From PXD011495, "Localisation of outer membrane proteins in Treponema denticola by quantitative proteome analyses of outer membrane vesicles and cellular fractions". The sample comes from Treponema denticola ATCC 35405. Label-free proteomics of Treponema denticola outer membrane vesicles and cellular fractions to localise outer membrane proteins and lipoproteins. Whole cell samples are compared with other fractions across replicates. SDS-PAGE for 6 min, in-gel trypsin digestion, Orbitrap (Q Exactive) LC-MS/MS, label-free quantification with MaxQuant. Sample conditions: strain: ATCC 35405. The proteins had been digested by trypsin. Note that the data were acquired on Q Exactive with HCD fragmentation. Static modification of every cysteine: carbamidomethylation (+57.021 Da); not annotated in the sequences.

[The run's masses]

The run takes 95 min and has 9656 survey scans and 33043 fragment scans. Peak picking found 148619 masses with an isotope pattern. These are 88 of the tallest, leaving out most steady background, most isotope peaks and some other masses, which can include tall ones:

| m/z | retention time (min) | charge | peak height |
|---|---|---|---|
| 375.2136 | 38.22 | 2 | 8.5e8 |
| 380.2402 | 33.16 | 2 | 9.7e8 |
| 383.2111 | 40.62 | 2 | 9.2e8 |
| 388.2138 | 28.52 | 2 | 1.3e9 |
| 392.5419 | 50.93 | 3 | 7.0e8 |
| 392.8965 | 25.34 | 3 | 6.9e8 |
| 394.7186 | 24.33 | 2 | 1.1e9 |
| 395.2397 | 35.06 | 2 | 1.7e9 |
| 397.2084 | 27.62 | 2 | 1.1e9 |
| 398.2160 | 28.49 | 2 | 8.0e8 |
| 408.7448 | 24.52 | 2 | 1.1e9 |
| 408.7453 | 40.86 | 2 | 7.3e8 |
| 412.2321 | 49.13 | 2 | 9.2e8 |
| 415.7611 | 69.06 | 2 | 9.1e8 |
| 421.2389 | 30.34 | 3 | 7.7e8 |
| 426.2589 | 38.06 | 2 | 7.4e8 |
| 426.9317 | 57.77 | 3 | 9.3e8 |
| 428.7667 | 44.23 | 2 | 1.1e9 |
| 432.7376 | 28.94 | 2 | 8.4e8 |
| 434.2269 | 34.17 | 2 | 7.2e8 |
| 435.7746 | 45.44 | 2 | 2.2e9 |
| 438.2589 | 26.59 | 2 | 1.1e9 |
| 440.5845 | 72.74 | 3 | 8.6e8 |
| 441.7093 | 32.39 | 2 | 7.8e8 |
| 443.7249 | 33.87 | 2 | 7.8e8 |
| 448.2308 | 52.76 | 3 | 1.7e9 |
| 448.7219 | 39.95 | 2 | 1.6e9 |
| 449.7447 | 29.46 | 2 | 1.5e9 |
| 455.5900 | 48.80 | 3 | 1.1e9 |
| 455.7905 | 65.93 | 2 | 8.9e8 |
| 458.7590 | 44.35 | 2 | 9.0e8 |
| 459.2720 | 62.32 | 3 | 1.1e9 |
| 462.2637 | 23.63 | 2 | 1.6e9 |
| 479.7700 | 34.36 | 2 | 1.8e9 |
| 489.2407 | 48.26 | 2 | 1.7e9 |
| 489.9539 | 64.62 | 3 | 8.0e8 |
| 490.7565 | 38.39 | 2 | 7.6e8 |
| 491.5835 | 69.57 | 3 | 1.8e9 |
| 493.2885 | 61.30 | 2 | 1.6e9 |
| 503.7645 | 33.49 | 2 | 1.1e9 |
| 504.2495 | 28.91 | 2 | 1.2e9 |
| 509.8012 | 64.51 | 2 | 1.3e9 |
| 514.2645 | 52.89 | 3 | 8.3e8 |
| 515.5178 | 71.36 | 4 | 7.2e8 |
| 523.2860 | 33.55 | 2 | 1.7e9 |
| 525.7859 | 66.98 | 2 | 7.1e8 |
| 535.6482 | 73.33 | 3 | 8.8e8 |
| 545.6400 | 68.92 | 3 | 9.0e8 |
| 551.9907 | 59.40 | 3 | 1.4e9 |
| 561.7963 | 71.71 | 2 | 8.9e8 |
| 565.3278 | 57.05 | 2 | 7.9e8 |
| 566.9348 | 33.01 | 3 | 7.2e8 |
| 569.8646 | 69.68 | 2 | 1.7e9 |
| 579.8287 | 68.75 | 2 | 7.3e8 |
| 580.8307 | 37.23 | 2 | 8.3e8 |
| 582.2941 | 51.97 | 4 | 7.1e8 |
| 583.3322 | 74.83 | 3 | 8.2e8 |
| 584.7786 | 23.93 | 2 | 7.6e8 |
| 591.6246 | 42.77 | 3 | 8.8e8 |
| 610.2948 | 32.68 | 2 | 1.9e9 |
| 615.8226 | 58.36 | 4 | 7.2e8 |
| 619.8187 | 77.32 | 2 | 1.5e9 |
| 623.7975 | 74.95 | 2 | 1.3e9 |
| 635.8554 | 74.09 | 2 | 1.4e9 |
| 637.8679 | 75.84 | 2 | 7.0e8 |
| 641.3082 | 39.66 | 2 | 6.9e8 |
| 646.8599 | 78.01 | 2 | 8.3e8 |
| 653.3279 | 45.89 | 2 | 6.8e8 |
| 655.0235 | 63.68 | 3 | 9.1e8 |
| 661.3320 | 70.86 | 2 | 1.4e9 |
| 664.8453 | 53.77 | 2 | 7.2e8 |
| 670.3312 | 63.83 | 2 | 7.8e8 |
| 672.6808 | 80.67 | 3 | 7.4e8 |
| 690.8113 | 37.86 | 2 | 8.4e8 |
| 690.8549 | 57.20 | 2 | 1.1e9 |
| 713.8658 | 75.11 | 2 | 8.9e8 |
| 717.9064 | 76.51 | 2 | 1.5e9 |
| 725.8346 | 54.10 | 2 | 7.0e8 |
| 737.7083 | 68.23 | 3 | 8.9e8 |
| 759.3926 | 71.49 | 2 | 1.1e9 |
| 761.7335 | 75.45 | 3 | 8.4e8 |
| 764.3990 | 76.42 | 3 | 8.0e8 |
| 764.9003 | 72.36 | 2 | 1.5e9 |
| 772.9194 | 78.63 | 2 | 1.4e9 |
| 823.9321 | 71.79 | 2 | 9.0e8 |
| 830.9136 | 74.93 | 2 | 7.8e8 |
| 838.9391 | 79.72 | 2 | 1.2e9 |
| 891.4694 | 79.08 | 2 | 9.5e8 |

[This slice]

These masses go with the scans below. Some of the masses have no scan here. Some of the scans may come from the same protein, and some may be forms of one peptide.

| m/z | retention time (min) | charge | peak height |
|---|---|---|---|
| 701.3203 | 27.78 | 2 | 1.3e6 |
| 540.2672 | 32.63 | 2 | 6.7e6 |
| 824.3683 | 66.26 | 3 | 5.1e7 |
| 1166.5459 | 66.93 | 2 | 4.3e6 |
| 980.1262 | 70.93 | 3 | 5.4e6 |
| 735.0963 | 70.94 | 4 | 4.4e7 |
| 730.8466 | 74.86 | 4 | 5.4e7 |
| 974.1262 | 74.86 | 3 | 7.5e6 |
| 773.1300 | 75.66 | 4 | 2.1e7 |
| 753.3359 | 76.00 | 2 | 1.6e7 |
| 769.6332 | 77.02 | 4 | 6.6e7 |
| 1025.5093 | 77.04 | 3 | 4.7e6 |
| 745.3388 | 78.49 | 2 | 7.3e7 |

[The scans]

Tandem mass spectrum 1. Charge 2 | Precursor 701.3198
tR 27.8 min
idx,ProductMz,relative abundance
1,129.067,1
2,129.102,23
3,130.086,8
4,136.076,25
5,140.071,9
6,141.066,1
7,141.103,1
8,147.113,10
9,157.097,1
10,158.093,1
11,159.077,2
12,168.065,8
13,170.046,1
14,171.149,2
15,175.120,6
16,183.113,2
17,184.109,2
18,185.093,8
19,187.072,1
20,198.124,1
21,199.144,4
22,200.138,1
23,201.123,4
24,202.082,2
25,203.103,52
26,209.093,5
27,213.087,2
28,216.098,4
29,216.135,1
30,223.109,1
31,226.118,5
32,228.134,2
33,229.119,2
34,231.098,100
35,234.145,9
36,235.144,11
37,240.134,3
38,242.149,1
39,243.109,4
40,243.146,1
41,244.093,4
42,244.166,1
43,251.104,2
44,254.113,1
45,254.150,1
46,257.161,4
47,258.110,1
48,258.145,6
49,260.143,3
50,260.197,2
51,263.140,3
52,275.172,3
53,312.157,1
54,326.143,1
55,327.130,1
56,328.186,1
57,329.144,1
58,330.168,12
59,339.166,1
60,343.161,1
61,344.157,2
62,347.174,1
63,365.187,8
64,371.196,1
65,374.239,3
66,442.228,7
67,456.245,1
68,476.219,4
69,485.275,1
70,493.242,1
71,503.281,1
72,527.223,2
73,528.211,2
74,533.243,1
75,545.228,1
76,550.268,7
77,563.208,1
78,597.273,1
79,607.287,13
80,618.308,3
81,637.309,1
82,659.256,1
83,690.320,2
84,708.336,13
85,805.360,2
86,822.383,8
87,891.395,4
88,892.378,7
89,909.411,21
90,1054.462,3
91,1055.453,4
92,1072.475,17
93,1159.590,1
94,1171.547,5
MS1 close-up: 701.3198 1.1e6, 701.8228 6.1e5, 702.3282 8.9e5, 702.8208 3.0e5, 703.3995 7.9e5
Annotation: 231.098 b2 | 203.103 a2 | 136.076 imm. Y | 129.102 y1-H2O | 1072.475 y10 | 607.287 y6 | 708.336 y7 | 330.168 b3 | 235.144 internal VY-CO | 147.113 y1 | 234.145 y2 | 365.187 y3 | 130.086 y1-NH3 | 822.383 y8 | 550.268 y5 | 892.378 b9-NH3 | 1171.547 y11 | 216.098 internal NT | 1055.453 y10-NH3 | 201.123 internal EV-CO | 476.219 y4-NH3 | 891.395 b9-H2O | 243.109 internal GGQ | 263.140 internal VY | 1054.462 y10-H2O | 251.104 internal YS | 159.077 internal TG | 344.157 internal TGGQ | 805.360 y8-NH3 | 690.320 y7-H2O | 213.087 b2-H2O | 229.119 internal EV | 202.082 internal SN | 216.135 y2-H2O | 312.157 b3-H2O | 493.242 y4 | 223.109 internal YS-CO | 533.243 y5-NH3 | 347.174 y3-H2O | 141.066 internal TG-H2O
First choice: TEVYSNTGGQMSK [almost certain]
Source protein: Pyruvate ferredoxin/flavodoxin oxidoreductase family protein (TDE_0665, Q73PY0)

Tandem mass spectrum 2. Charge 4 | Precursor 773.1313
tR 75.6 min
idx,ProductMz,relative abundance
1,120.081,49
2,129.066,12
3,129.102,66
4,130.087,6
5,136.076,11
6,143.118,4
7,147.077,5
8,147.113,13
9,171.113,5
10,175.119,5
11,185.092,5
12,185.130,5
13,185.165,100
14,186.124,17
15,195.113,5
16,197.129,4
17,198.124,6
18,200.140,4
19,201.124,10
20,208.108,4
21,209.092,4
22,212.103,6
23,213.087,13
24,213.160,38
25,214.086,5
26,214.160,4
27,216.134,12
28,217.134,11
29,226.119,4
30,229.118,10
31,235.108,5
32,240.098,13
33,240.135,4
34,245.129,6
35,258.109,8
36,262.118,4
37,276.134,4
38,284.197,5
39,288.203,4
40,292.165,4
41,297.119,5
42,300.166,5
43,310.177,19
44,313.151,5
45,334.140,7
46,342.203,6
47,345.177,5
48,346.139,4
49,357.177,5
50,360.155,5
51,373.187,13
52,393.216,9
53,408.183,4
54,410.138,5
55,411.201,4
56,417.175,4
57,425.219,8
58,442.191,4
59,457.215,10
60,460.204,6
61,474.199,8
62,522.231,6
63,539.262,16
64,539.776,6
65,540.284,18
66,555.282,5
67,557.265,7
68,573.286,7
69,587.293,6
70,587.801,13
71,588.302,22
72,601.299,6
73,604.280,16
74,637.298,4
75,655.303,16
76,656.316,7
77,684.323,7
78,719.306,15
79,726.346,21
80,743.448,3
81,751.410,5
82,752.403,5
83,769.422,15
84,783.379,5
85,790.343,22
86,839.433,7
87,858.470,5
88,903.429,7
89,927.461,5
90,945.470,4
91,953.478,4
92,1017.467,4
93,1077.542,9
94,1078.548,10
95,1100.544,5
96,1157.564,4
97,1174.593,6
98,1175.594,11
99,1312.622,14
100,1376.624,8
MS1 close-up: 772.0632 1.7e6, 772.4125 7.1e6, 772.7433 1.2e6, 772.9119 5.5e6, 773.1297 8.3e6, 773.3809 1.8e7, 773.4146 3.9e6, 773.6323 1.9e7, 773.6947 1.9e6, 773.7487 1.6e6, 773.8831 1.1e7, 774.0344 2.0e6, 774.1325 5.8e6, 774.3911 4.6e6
Annotation: 185.165 a2 | 129.102 y1-H2O | 120.081 imm. F | 213.160 b2 | 790.343 y6 | 726.346 y6-CH4SO | 310.177 y2 | 540.284 y4-CH4SO | 604.280 y4 | 719.306 y5 | 769.422 b7 | 1312.622 y11-CH4SO | 373.187 internal PFQ | 147.113 y1 | 136.076 imm. Y | 457.215 y3 | 393.216 y3-CH4SO | 474.199 internal PDFN | 1376.624 y11 | 839.433 y7-CH4SO | 334.140 internal ADF | 903.429 y7 | 130.087 y1-NH3 | 601.299 internal PFQLD | 342.203 b3 | 460.204 internal DSKE | 360.155 y5^2 | 345.177 internal SKE | 410.138 internal DFM[+15.9949] | 147.077 y2-NH3^2 | 752.403 b7-NH3 | 751.410 b7-H2O | 300.166 internal GKN | 357.177 internal VEQ | 1100.544 y9-CH4SO | 292.165 y2-H2O | 953.478 y8-CH4SO | 1017.467 y8
First choice: LVEQGKNPFQLDSKEPDFNLADFM[+15.9949]YK [highly likely]
Source protein: Pyruvate ferredoxin/flavodoxin oxidoreductase family protein (TDE_0665, Q73PY0)

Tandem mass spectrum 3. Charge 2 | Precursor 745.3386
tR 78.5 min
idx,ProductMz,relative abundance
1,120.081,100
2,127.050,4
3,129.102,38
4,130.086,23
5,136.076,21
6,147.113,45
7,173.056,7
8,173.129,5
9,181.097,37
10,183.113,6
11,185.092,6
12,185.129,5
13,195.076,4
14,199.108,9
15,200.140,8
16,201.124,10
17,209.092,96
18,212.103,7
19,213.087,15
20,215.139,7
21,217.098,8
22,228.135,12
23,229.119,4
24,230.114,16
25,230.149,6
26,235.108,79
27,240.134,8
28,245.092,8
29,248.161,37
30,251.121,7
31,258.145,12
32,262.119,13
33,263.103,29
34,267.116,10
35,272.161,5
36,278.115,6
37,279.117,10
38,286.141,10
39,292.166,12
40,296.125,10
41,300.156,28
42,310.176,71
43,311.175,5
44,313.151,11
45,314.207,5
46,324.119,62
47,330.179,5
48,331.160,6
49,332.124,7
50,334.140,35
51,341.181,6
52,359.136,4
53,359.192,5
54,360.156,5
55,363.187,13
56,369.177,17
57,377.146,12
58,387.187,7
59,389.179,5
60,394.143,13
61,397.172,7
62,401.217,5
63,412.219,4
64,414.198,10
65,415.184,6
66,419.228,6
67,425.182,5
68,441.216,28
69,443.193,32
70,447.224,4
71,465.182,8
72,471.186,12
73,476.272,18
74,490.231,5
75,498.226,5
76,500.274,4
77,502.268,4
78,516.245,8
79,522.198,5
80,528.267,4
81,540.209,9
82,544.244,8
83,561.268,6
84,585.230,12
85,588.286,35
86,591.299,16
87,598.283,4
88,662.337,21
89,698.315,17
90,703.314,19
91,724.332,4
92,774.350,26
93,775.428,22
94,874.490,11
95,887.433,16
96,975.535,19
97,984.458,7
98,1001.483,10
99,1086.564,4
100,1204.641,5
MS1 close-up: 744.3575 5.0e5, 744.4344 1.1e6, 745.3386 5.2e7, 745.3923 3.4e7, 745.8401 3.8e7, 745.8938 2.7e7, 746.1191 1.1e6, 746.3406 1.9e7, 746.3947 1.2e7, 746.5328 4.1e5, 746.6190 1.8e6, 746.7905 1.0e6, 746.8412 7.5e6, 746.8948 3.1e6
Annotation: 120.081 imm. F | 209.092 b2-H2O | 310.176 y2 | 324.119 b3-H2O | 147.113 y1 | 129.102 y1-H2O | 334.140 internal ADF | 588.286 y4 | 300.156 internal LAD | 441.216 y3 | 774.350 y6 | 130.086 y1-NH3 | 136.076 imm. Y | 703.314 y5 | 698.315 b6-H2O | 887.433 y7 | 394.143 internal DFM | 377.146 internal DFN | 292.166 y2-H2O | 585.230 b5-H2O | 471.186 b4-H2O | 414.198 internal NLAD | 1001.483 y8 | 199.108 a2 | 465.182 internal ADFM | 984.458 y8-NH3 | 360.156 internal PDF | 490.231 internal DFNL | 447.224 internal LADF
First choice: EPDFNLADFMYK [almost certain]
Source protein: Pyruvate ferredoxin/flavodoxin oxidoreductase family protein (TDE_0665, Q73PY0)

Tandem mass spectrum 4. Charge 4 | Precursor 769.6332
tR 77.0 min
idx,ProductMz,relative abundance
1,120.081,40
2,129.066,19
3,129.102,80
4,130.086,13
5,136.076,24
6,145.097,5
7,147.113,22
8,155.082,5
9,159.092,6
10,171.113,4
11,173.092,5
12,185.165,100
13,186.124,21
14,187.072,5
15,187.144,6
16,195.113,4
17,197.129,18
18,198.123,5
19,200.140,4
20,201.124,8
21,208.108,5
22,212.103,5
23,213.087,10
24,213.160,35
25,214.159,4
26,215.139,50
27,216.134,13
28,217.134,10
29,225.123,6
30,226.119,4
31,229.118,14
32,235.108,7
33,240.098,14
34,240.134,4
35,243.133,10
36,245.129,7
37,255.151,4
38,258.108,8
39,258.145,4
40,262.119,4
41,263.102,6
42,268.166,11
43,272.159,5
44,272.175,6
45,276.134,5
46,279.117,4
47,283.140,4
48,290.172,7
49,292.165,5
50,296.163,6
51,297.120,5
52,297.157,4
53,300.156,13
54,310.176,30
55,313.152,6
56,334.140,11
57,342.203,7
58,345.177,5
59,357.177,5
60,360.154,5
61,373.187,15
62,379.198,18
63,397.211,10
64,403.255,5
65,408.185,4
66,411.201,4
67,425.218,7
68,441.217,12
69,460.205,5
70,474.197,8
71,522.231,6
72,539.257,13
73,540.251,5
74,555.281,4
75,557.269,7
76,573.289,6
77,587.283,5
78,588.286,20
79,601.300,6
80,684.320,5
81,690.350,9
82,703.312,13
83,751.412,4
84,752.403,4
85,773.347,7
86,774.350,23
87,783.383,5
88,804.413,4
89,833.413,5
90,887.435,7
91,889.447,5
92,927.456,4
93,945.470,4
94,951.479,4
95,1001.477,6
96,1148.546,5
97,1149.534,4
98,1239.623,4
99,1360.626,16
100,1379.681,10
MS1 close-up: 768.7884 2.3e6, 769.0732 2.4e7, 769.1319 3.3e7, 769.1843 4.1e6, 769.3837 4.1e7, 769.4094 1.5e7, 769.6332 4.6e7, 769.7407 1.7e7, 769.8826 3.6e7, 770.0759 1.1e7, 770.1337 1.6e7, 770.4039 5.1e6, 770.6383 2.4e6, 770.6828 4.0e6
Annotation: 185.165 a2 | 129.102 y1-H2O | 120.081 imm. F | 213.160 b2 | 310.176 y2 | 136.076 imm. Y | 774.350 y6 | 147.113 y1 | 588.286 y4 | 1360.626 y11 | 373.187 internal PFQ | 300.156 internal LAD | 130.086 y1-NH3 | 703.312 y5 | 441.217 y3 | 334.140 internal ADF | 474.197 internal PDFN | 342.203 b3 | 887.435 y7 | 601.300 internal PFQLD | 1001.477 y8 | 357.177 internal VEQ | 460.205 internal DSKE | 360.154 internal PDF | 345.177 internal SKE | 1148.546 y9 | 587.283 internal PDFNL | 292.165 y2-H2O | 751.412 b7-H2O
First choice: LVEQGKNPFQLDSKEPDFNLADFMYK as its M+2 isotope [highly likely]
Source protein: Pyruvate ferredoxin/flavodoxin oxidoreductase family protein (TDE_0665, Q73PY0)

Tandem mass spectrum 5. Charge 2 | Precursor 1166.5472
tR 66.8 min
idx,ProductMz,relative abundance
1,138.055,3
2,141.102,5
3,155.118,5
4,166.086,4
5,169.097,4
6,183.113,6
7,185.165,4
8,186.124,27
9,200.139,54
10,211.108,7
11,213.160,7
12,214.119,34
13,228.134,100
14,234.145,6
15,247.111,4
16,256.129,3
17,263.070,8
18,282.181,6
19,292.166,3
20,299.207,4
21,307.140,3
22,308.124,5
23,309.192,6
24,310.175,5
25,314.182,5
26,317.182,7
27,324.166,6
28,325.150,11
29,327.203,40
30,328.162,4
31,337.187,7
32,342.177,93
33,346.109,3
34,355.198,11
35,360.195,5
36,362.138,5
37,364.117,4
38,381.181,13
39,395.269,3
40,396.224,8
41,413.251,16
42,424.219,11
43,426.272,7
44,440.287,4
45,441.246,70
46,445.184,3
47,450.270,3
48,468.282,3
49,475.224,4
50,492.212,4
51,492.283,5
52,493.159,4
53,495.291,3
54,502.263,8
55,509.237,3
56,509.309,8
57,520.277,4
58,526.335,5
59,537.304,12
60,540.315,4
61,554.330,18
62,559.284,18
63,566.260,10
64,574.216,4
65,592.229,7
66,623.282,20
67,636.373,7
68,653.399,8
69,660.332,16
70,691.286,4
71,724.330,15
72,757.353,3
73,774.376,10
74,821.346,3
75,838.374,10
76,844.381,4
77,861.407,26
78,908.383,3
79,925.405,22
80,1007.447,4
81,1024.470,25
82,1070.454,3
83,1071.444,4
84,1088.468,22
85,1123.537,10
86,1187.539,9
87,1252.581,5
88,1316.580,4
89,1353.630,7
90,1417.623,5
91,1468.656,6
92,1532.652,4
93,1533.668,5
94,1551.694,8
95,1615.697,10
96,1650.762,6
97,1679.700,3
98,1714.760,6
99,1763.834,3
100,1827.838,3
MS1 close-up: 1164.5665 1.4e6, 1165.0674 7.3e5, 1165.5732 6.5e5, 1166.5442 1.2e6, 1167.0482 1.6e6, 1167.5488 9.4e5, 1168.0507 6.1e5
Annotation: 228.134 b2 | 342.177 b3 | 441.246 b4 | 200.139 a2 | 327.203 internal INV | 214.119 internal NV | 186.124 internal NV-CO | 861.407 y9-CH4SO | 1024.470 y10-CH4SO | 925.405 y9 | 1088.468 y10 | 623.282 y6 | 554.330 b5 | 559.284 y6-CH4SO | 413.251 a4 | 660.332 y7-CH4SO | 724.330 y7 | 381.181 y3 | 537.304 b5-NH3 | 325.150 b3-NH3 | 424.219 b4-NH3 | 1123.537 y11-CH4SO | 566.260 y5 | 838.374 y8 | 1615.697 y15-CH4SO | 774.376 y8-CH4SO | 1187.539 y11 | 502.263 y5-CH4SO | 653.399 b6 | 263.070 internal M[+15.9949]D | 426.272 internal NVLV | 211.108 b2-NH3 | 1353.630 y13-CH4SO | 636.373 b6-NH3 | 213.160 internal VL | 317.182 y3-CH4SO | 1468.656 y14-CH4SO | 324.166 b3-H2O | 234.145 y2 | 1714.760 y16-CH4SO | 1533.668 y14 13C | 1252.581 y12-CH4SO | 360.195 internal LVM[+15.9949] | 362.138 internal VM[+15.9949]D | 526.335 a5 | 1417.623 y13 | 314.182 a3 | 493.159 internal M[+15.9949]DTE | 185.165 internal VL-CO | 440.287 internal INVL | 1316.580 y12 | 1532.652 y14 | 364.117 internal M[+15.9949]DT | 475.224 internal LVM[+15.9949]D | 492.212 y4-NH3 | 1071.444 y10-NH3 | 247.111 internal VM[+15.9949] | 1827.838 y17-CH4SO | 346.109 internal M[+15.9949]DT-H2O | 908.383 y9-NH3 | 821.346 y8-NH3 | 1679.700 y15 | 509.237 y4 | 1070.454 y10-H2O
First choice: NINVLVM[+15.9949]DTEVYSNTGGQM[+15.9949]SK [almost certain]
Source protein: Pyruvate ferredoxin/flavodoxin oxidoreductase family protein (TDE_0665, Q73PY0)

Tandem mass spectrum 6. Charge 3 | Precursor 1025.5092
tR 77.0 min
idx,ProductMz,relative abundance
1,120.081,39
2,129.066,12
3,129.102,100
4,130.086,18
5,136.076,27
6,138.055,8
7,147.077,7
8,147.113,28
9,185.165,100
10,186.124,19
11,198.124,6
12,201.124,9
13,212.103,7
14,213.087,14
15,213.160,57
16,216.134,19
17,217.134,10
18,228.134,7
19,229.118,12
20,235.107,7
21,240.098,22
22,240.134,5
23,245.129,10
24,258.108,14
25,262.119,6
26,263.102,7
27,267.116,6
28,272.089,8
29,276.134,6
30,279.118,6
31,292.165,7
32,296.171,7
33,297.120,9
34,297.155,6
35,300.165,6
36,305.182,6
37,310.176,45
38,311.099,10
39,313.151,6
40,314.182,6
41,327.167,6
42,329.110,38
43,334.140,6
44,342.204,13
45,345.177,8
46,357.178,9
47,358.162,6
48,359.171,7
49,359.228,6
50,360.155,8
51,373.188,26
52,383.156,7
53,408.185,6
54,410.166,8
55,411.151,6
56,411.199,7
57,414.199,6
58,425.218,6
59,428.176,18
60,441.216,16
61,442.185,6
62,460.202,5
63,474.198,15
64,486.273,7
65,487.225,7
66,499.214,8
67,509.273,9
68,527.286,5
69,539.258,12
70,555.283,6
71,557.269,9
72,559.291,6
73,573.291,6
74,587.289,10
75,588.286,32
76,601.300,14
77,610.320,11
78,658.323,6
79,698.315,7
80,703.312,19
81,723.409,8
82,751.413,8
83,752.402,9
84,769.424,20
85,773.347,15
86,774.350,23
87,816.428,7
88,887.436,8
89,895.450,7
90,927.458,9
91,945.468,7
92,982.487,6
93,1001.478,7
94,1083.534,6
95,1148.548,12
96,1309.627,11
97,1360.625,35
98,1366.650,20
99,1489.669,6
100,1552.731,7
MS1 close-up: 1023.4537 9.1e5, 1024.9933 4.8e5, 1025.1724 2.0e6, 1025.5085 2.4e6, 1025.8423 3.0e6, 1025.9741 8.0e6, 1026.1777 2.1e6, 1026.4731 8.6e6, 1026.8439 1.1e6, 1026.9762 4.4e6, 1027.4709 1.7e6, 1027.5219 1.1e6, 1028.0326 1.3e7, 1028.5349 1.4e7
Annotation: 129.102 y1-H2O | 185.165 a2 | 213.160 b2 | 310.176 y2 | 120.081 imm. F | 1360.625 y11 | 588.286 y4 | 147.113 y1 | 136.076 imm. Y | 373.188 internal PFQ | 774.350 y6 | 240.098 internal EQ-H2O | 769.424 b7 | 1366.650 y23^2 | 216.134 internal SK | 703.312 y5 | 186.124 internal GK | 130.086 y1-NH3 | 441.216 y3 | 474.198 internal PDFN | 601.300 internal PFQLD | 258.108 internal EQ | 213.087 internal PD | 342.204 b3 | 1148.548 y9 | 229.118 internal VE | 245.129 internal PF | 217.134 internal PF-CO | 752.402 b7-NH3 | 357.178 internal VEQ | 201.124 internal VE-CO | 509.273 b5-H2O | 751.413 b7-H2O | 887.436 y7 | 360.155 internal PDF | 345.177 internal SKE | 1001.478 y8 | 292.165 y2-H2O | 359.171 internal NPF | 486.273 internal PFQL | 263.102 internal DF | 235.107 internal DF-CO | 228.134 internal NL | 147.077 y2-NH3^2 | 212.103 internal NP | 658.323 internal PDFNLA | 276.134 internal FQ | 334.140 internal ADF | 1489.669 y12 | 198.124 internal SK-H2O | 300.165 internal GKN | 414.199 internal VEQG | 314.182 internal QGK | 327.167 internal SKE-H2O | 262.119 internal FN | 279.118 internal FM | 460.202 internal DSKE | 527.286 b5
First choice: LVEQGKNPFQLDSKEPDFNLADFMYK as its M+1 isotope [almost certain]
Source protein: Pyruvate ferredoxin/flavodoxin oxidoreductase family protein (TDE_0665, Q73PY0)

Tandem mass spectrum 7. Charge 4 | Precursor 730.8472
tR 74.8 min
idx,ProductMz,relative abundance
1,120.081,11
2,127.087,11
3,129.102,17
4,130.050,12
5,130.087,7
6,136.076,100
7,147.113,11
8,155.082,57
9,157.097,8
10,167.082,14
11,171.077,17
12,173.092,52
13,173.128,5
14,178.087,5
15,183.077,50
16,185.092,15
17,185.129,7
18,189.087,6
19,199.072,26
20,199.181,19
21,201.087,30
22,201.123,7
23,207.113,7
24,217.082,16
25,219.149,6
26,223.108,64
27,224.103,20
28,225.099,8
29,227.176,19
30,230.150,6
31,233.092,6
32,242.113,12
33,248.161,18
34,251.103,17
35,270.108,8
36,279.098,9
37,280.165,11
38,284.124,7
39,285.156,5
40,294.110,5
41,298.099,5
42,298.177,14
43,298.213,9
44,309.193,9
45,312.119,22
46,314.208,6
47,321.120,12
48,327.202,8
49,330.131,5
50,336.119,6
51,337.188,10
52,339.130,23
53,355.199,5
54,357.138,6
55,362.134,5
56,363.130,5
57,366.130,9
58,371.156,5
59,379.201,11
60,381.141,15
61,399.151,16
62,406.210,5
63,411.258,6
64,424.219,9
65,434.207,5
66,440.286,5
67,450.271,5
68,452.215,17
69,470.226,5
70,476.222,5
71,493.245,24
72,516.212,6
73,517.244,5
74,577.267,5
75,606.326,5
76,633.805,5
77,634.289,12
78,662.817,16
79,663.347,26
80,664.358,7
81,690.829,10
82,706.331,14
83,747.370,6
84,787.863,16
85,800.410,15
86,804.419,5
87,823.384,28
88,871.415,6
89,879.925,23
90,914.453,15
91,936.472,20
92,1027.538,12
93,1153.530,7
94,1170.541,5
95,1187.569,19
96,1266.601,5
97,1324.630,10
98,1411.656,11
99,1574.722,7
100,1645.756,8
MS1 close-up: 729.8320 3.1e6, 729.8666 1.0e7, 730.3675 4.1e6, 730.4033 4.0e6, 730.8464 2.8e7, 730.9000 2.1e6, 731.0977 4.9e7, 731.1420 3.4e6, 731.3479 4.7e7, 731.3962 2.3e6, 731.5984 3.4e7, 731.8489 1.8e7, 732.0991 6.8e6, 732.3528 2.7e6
Annotation: 136.076 imm. Y | 223.108 internal SY-CO | 155.082 internal GP | 173.092 a2 | 183.077 b2-H2O | 201.087 b2 | 823.384 y14^2 | 663.347 y6 | 199.072 internal ES-H2O | 493.245 y4 | 879.925 y15^2 | 312.119 b3-H2O | 936.472 y16^2 | 224.103 internal GPS-H2O | 227.176 internal II | 1187.569 y10 | 199.181 internal II-CO | 248.161 y2 | 251.103 internal SY | 129.102 y1-H2O | 217.082 internal ES | 787.863 y13^2 | 662.817 y11^2 | 399.151 b4-H2O | 185.092 internal PS | 800.410 y7 | 914.453 y8 | 706.331 y12^2 | 298.177 internal PSI | 167.082 internal PS-H2O | 1027.538 y9 | 242.113 internal GPS | 1411.656 y12 | 147.113 y1 | 379.201 y3 | 280.165 internal PSI-H2O | 127.087 internal GP-CO | 1324.630 y11 | 298.213 internal IIA | 366.130 internal SYD | 279.098 internal YD | 225.099 internal SH | 270.108 internal DGP | 1645.756 y14 | 157.097 internal PS-CO | 1574.722 y13 | 130.087 y1-NH3 | 201.123 internal SI | 185.129 internal IA | 230.150 y2-H2O | 411.258 internal PSII | 189.087 internal ES-CO | 357.138 internal DGPS | 233.092 internal SY-H2O | 336.119 internal YDG | 871.415 y15-NH3^2 | 314.208 internal SII | 330.131 b3 | 476.222 y4-NH3 | 355.199 internal GPSI | 298.099 internal HC | 285.156 internal GIN | 606.326 y5 | 1170.541 y10-NH3 | 173.128 internal SI-CO
First choice: EAESYDGPSIIIAYSHCINHGINMTK [almost certain]
Source protein: Pyruvate ferredoxin/flavodoxin oxidoreductase family protein (TDE_0665, Q73PY0)

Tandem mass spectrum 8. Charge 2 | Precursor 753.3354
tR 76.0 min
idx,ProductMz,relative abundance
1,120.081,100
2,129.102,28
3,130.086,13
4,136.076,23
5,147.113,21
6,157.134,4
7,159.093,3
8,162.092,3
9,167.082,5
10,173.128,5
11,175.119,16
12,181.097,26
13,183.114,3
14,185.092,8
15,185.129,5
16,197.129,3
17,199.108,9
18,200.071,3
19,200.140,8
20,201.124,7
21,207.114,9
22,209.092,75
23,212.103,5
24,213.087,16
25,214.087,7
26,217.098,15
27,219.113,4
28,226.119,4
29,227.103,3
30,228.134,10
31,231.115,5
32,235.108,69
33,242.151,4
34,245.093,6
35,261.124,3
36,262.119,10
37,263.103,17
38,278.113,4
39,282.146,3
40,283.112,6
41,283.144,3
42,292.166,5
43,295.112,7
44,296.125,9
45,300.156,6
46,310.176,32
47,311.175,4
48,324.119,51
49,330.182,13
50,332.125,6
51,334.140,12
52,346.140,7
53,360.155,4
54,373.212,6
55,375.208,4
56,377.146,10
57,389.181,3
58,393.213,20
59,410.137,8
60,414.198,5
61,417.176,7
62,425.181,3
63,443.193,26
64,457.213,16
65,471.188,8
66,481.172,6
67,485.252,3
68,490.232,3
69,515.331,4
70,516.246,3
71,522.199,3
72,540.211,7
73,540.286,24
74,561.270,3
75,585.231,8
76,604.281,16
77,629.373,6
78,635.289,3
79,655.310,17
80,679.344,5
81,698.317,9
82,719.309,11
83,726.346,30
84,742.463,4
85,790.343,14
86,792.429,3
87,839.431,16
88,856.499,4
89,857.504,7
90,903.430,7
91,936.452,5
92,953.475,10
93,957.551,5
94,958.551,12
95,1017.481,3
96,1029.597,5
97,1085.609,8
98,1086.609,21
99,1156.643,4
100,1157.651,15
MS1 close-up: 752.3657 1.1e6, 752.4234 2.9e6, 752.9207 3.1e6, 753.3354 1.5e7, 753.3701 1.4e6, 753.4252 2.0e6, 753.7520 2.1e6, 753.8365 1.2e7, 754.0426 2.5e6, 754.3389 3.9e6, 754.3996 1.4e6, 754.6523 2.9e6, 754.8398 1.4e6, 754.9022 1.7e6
Compared with scan 3, the neutral mass is about 15.99 Da heavier. The peaks in common include scan 3's y1 and y2. Moved by the same mass: scan 3's y3 to 457.213, y4 to 604.281, y5 to 719.309, y6 to 790.343, y7 to 903.430.
Annotation: 120.081 imm. F | 209.092 b2-H2O | 324.119 b3-H2O | 310.176 y2 | 726.346 y6-CH4SO | 129.102 y1-H2O | 540.286 y4-CH4SO | 136.076 imm. Y | 147.113 y1 | 393.213 y3-CH4SO | 655.310 y5-CH4SO | 604.281 y4 | 457.213 y3 | 839.431 y7-CH4SO | 790.343 y6 | 130.086 y1-NH3 | 334.140 internal ADF | 719.309 y5 | 953.475 y8-CH4SO | 377.146 internal DFN | 199.108 a2 | 698.317 b6-H2O | 585.231 b5-H2O | 410.137 internal DFM[+15.9949] | 471.188 b4-H2O | 903.430 y7 | 481.172 internal ADFM[+15.9949] | 300.156 internal LAD | 292.166 y2-H2O | 414.198 internal NLAD | 360.155 internal PDF | 227.103 b2 | 490.232 internal DFNL | 1017.481 y8
First choice: EPDFNLADFM[+15.9949]YK [almost certain]
Source protein: Pyruvate ferredoxin/flavodoxin oxidoreductase family protein (TDE_0665, Q73PY0)
Likely also present: FSLAGATNLNGGLLR (2+, m/z 752.42): 175.119 y1 | 235.108 b2 | 515.331 y5 | 629.373 y6 | 742.463 y7 | 856.499 y8 | 957.551 y9 | 1085.609 y11 | 1156.643 y12

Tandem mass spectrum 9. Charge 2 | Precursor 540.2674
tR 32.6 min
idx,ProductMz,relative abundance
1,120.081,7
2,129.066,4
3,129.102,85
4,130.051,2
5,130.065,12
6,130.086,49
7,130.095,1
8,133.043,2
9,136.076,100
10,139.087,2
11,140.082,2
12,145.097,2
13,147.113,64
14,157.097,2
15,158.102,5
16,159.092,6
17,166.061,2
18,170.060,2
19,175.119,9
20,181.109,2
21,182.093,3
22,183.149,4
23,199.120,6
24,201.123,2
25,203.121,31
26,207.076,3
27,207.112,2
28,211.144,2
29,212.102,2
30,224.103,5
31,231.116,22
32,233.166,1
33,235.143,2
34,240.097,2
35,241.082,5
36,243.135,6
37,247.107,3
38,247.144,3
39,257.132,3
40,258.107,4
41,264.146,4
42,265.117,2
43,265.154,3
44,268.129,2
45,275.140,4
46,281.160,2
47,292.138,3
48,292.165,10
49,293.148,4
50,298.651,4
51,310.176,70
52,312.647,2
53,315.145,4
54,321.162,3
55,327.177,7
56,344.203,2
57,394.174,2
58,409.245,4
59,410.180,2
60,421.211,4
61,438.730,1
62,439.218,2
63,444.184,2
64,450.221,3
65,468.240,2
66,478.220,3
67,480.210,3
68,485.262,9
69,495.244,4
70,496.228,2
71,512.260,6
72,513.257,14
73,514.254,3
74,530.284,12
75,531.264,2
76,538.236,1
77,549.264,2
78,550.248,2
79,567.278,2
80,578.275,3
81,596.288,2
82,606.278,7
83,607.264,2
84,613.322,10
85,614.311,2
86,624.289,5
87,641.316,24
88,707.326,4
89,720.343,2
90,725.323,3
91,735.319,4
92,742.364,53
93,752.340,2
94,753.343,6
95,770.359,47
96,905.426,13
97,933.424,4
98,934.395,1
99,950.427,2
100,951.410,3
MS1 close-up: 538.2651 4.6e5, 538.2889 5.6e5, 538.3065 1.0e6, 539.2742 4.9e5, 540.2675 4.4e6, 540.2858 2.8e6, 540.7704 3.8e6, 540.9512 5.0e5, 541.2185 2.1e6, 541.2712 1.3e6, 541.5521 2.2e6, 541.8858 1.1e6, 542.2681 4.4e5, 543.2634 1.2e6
Annotation: 136.076 imm. Y | 129.102 y1-H2O | 310.176 y2 | 147.113 y1 | 742.364 a5 | 130.086 y1-NH3 | 770.359 b5 | 641.316 b4 | 513.257 b3 | 905.426 a6 | 292.165 y2-H2O | 613.322 a4 | 485.262 a3 | 327.177 b2 | 199.120 b1 | 159.092 imm. W | 624.289 b4-NH3 | 293.148 y2-NH3 | 258.107 internal QE | 421.211 y3-H2O | 933.424 b6 | 495.244 b3-H2O | 315.145 internal QW | 275.140 y4-H2O^2 | 321.162 b4^2 | 240.097 internal QE-H2O | 439.218 y3 | 496.228 b3-NH3 | 550.248 y4-NH3 | 312.647 b4-NH3^2 | 531.264 p-H2O^2 | 549.264 y4-H2O | 567.278 y4
First choice: [+42.0106]-RQWQEYK [highly likely]
Source protein: Pyruvate ferredoxin/flavodoxin oxidoreductase family protein (TDE_0665, Q73PY0)

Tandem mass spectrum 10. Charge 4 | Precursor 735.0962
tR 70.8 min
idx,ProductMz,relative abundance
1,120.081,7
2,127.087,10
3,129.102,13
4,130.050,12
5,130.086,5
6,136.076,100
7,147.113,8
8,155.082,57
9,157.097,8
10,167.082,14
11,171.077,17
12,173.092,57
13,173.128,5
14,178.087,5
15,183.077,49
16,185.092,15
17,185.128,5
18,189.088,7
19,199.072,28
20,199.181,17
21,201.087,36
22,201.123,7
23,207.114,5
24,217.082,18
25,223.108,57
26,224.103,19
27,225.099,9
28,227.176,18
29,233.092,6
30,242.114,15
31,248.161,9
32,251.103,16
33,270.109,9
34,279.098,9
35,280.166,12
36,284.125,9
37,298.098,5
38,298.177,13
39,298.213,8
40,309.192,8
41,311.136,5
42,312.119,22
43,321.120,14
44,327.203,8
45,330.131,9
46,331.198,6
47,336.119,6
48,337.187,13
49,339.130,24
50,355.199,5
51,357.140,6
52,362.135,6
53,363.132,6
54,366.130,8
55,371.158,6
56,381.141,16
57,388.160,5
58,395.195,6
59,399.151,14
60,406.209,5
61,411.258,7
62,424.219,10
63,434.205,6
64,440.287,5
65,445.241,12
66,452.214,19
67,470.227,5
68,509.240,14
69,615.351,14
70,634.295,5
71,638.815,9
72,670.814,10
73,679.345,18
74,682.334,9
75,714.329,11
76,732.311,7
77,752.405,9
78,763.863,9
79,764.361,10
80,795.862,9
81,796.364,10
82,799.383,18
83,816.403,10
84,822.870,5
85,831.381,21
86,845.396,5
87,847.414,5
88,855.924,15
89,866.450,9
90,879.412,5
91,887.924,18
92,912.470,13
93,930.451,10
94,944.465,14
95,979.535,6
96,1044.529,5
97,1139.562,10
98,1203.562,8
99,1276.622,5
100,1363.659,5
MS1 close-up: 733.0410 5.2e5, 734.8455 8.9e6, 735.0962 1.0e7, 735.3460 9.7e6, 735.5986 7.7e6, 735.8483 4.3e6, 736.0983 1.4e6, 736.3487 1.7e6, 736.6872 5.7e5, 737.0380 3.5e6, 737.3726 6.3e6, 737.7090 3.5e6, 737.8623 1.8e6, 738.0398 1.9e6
Annotation: 136.076 imm. Y | 173.092 a2 | 183.077 b2-H2O | 201.087 b2 | 312.119 b3-H2O | 831.381 y14^2 | 224.103 internal GPS-H2O | 799.383 y7-NH3 | 679.345 y6 | 887.924 y15^2 | 855.924 y15-CH4SO^2 | 242.114 internal GPS | 399.151 b4-H2O | 509.240 y4 | 615.351 y6-CH4SO | 944.465 y16^2 | 912.470 y16-CH4SO^2 | 129.102 y1-H2O | 298.177 internal PSI | 445.241 y4-CH4SO | 280.166 internal PSI-H2O | 714.329 y12^2 | 1139.562 y10-CH4SO | 670.814 y11^2 | 796.364 y13^2 13C | 816.403 y7 | 764.361 y13-CH4SO^2 13C | 930.451 y8 | 270.109 internal DGP | 682.334 y12-CH4SO^2 | 638.815 y11-CH4SO^2 | 763.863 y13-CH4SO^2 | 795.862 y13^2 | 248.161 y2 | 866.450 y8-CH4SO | 330.131 b3 | 752.405 y7-CH4SO | 298.213 internal IIA | 147.113 y1 | 366.130 internal SYD | 1203.562 y10 | 411.258 internal PSII | 336.119 internal YDG | 331.198 y3-CH4SO | 363.132 internal NM[+15.9949]T | 395.195 y3 | 357.140 internal DGPS | 979.535 y9-CH4SO | 130.086 y1-NH3 | 1363.659 y12-CH4SO | 1276.622 y11-CH4SO | 388.160 internal YSH | 822.870 y14-NH3^2 | 1044.529 y18^2 | 879.412 y15-NH3^2 | 355.199 internal GPSI
First choice: EAESYDGPSIIIAYSHCINHGINM[+15.9949]TK as its M+1 isotope [almost certain]
Source protein: Pyruvate ferredoxin/flavodoxin oxidoreductase family protein (TDE_0665, Q73PY0)

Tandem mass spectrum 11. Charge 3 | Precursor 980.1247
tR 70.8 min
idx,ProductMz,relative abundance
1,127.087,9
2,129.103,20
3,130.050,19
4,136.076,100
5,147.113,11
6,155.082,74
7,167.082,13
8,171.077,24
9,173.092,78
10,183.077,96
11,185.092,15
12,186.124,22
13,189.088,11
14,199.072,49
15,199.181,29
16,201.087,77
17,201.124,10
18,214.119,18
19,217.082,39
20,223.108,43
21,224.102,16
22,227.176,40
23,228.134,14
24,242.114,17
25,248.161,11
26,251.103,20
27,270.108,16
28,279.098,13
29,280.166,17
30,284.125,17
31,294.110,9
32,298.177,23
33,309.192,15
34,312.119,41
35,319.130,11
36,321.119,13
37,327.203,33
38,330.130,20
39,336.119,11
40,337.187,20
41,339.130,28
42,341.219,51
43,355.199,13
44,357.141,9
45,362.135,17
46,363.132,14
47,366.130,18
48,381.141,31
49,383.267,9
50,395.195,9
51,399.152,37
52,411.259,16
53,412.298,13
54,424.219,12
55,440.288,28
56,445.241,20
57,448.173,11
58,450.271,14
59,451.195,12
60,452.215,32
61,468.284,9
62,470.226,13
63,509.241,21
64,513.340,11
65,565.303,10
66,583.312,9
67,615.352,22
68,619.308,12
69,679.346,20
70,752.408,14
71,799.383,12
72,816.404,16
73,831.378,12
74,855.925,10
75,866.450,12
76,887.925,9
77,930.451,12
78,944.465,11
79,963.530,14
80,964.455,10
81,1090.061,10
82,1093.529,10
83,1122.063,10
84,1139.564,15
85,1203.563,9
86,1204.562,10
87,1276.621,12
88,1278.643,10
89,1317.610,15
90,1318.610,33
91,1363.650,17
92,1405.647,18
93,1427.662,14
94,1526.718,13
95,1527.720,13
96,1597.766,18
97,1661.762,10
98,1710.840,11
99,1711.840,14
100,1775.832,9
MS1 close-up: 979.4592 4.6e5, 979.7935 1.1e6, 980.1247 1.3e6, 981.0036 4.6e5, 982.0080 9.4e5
Annotation: 136.076 imm. Y | 183.077 b2-H2O | 173.092 a2 | 201.087 b2 | 312.119 b3-H2O | 399.152 b4-H2O | 298.177 internal PSI | 509.241 y4 | 445.241 y4-CH4SO | 330.130 b3 | 129.103 y1-H2O | 679.346 y6 | 366.130 internal SYD | 1597.766 y14-CH4SO | 1363.650 y12-CH4SO | 280.166 internal PSI-H2O | 242.114 internal GPS | 816.404 y7 | 224.102 internal GPS-H2O | 411.259 internal PSII | 270.108 internal DGP | 1139.564 y10-CH4SO | 1427.662 y12 | 1711.840 y15-CH4SO 13C | 752.408 y7-CH4SO | 363.132 internal NM[+15.9949]T | 1527.720 y13-CH4SO 13C | 355.199 internal GPSI | 1526.718 y13-CH4SO | 1276.621 y11-CH4SO | 831.378 y14^2 | 866.450 y8-CH4SO | 930.451 y8 | 799.383 y7-NH3 | 147.113 y1 | 944.465 y16^2 | 248.161 y2 | 1710.840 y15-CH4SO | 336.119 internal YDG | 1661.762 y14 | 1204.562 y10 13C | 855.925 y15-CH4SO^2 | 357.141 internal DGPS | 395.195 y3 | 1203.563 y10 | 887.925 y15^2
First choice: EAESYDGPSIIIAYSHCINHGINM[+15.9949]TK as its M+2 isotope [almost certain]
Source protein: Pyruvate ferredoxin/flavodoxin oxidoreductase family protein (TDE_0665, Q73PY0)

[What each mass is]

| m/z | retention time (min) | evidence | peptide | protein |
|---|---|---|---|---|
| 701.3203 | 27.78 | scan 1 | TEVYSNTGGQMSK | Pyruvate ferredoxin/flavodoxin oxidoreductase family protein (Q73PY0) |
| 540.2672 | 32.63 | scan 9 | [+42.0106]-RQWQEYK | Pyruvate ferredoxin/flavodoxin oxidoreductase family protein (Q73PY0) |
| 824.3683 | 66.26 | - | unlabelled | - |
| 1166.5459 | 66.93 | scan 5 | NINVLVM[+15.9949]DTEVYSNTGGQM[+15.9949]SK | Pyruvate ferredoxin/flavodoxin oxidoreductase family protein (Q73PY0) |
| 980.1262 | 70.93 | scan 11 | EAESYDGPSIIIAYSHCINHGINM[+15.9949]TK as its M+2 isotope | Pyruvate ferredoxin/flavodoxin oxidoreductase family protein (Q73PY0) |
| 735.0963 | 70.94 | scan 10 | EAESYDGPSIIIAYSHCINHGINM[+15.9949]TK as its M+1 isotope | Pyruvate ferredoxin/flavodoxin oxidoreductase family protein (Q73PY0) |
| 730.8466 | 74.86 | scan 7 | EAESYDGPSIIIAYSHCINHGINMTK | Pyruvate ferredoxin/flavodoxin oxidoreductase family protein (Q73PY0) |
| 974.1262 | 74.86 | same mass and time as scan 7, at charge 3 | EAESYDGPSIIIAYSHCINHGINMTK | Pyruvate ferredoxin/flavodoxin oxidoreductase family protein (Q73PY0) |
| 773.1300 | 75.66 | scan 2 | LVEQGKNPFQLDSKEPDFNLADFM[+15.9949]YK | Pyruvate ferredoxin/flavodoxin oxidoreductase family protein (Q73PY0) |
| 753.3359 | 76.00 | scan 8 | EPDFNLADFM[+15.9949]YK | Pyruvate ferredoxin/flavodoxin oxidoreductase family protein (Q73PY0) |
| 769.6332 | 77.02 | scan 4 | LVEQGKNPFQLDSKEPDFNLADFMYK as its M+2 isotope | Pyruvate ferredoxin/flavodoxin oxidoreductase family protein (Q73PY0) |
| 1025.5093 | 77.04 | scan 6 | LVEQGKNPFQLDSKEPDFNLADFMYK as its M+1 isotope | Pyruvate ferredoxin/flavodoxin oxidoreductase family protein (Q73PY0) |
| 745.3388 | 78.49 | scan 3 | EPDFNLADFMYK | Pyruvate ferredoxin/flavodoxin oxidoreductase family protein (Q73PY0) |

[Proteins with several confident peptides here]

- Scans 1, 2, 3, 4, 5, 6, 7, 8, 9, 10 and 11: 6 peptides of Pyruvate ferredoxin/flavodoxin oxidoreductase family protein (TDE_0665, Q73PY0). These scans cover residues 1000-1020, 1072-1097, 1120-1145 and 1173-1179 of its 1186 residues.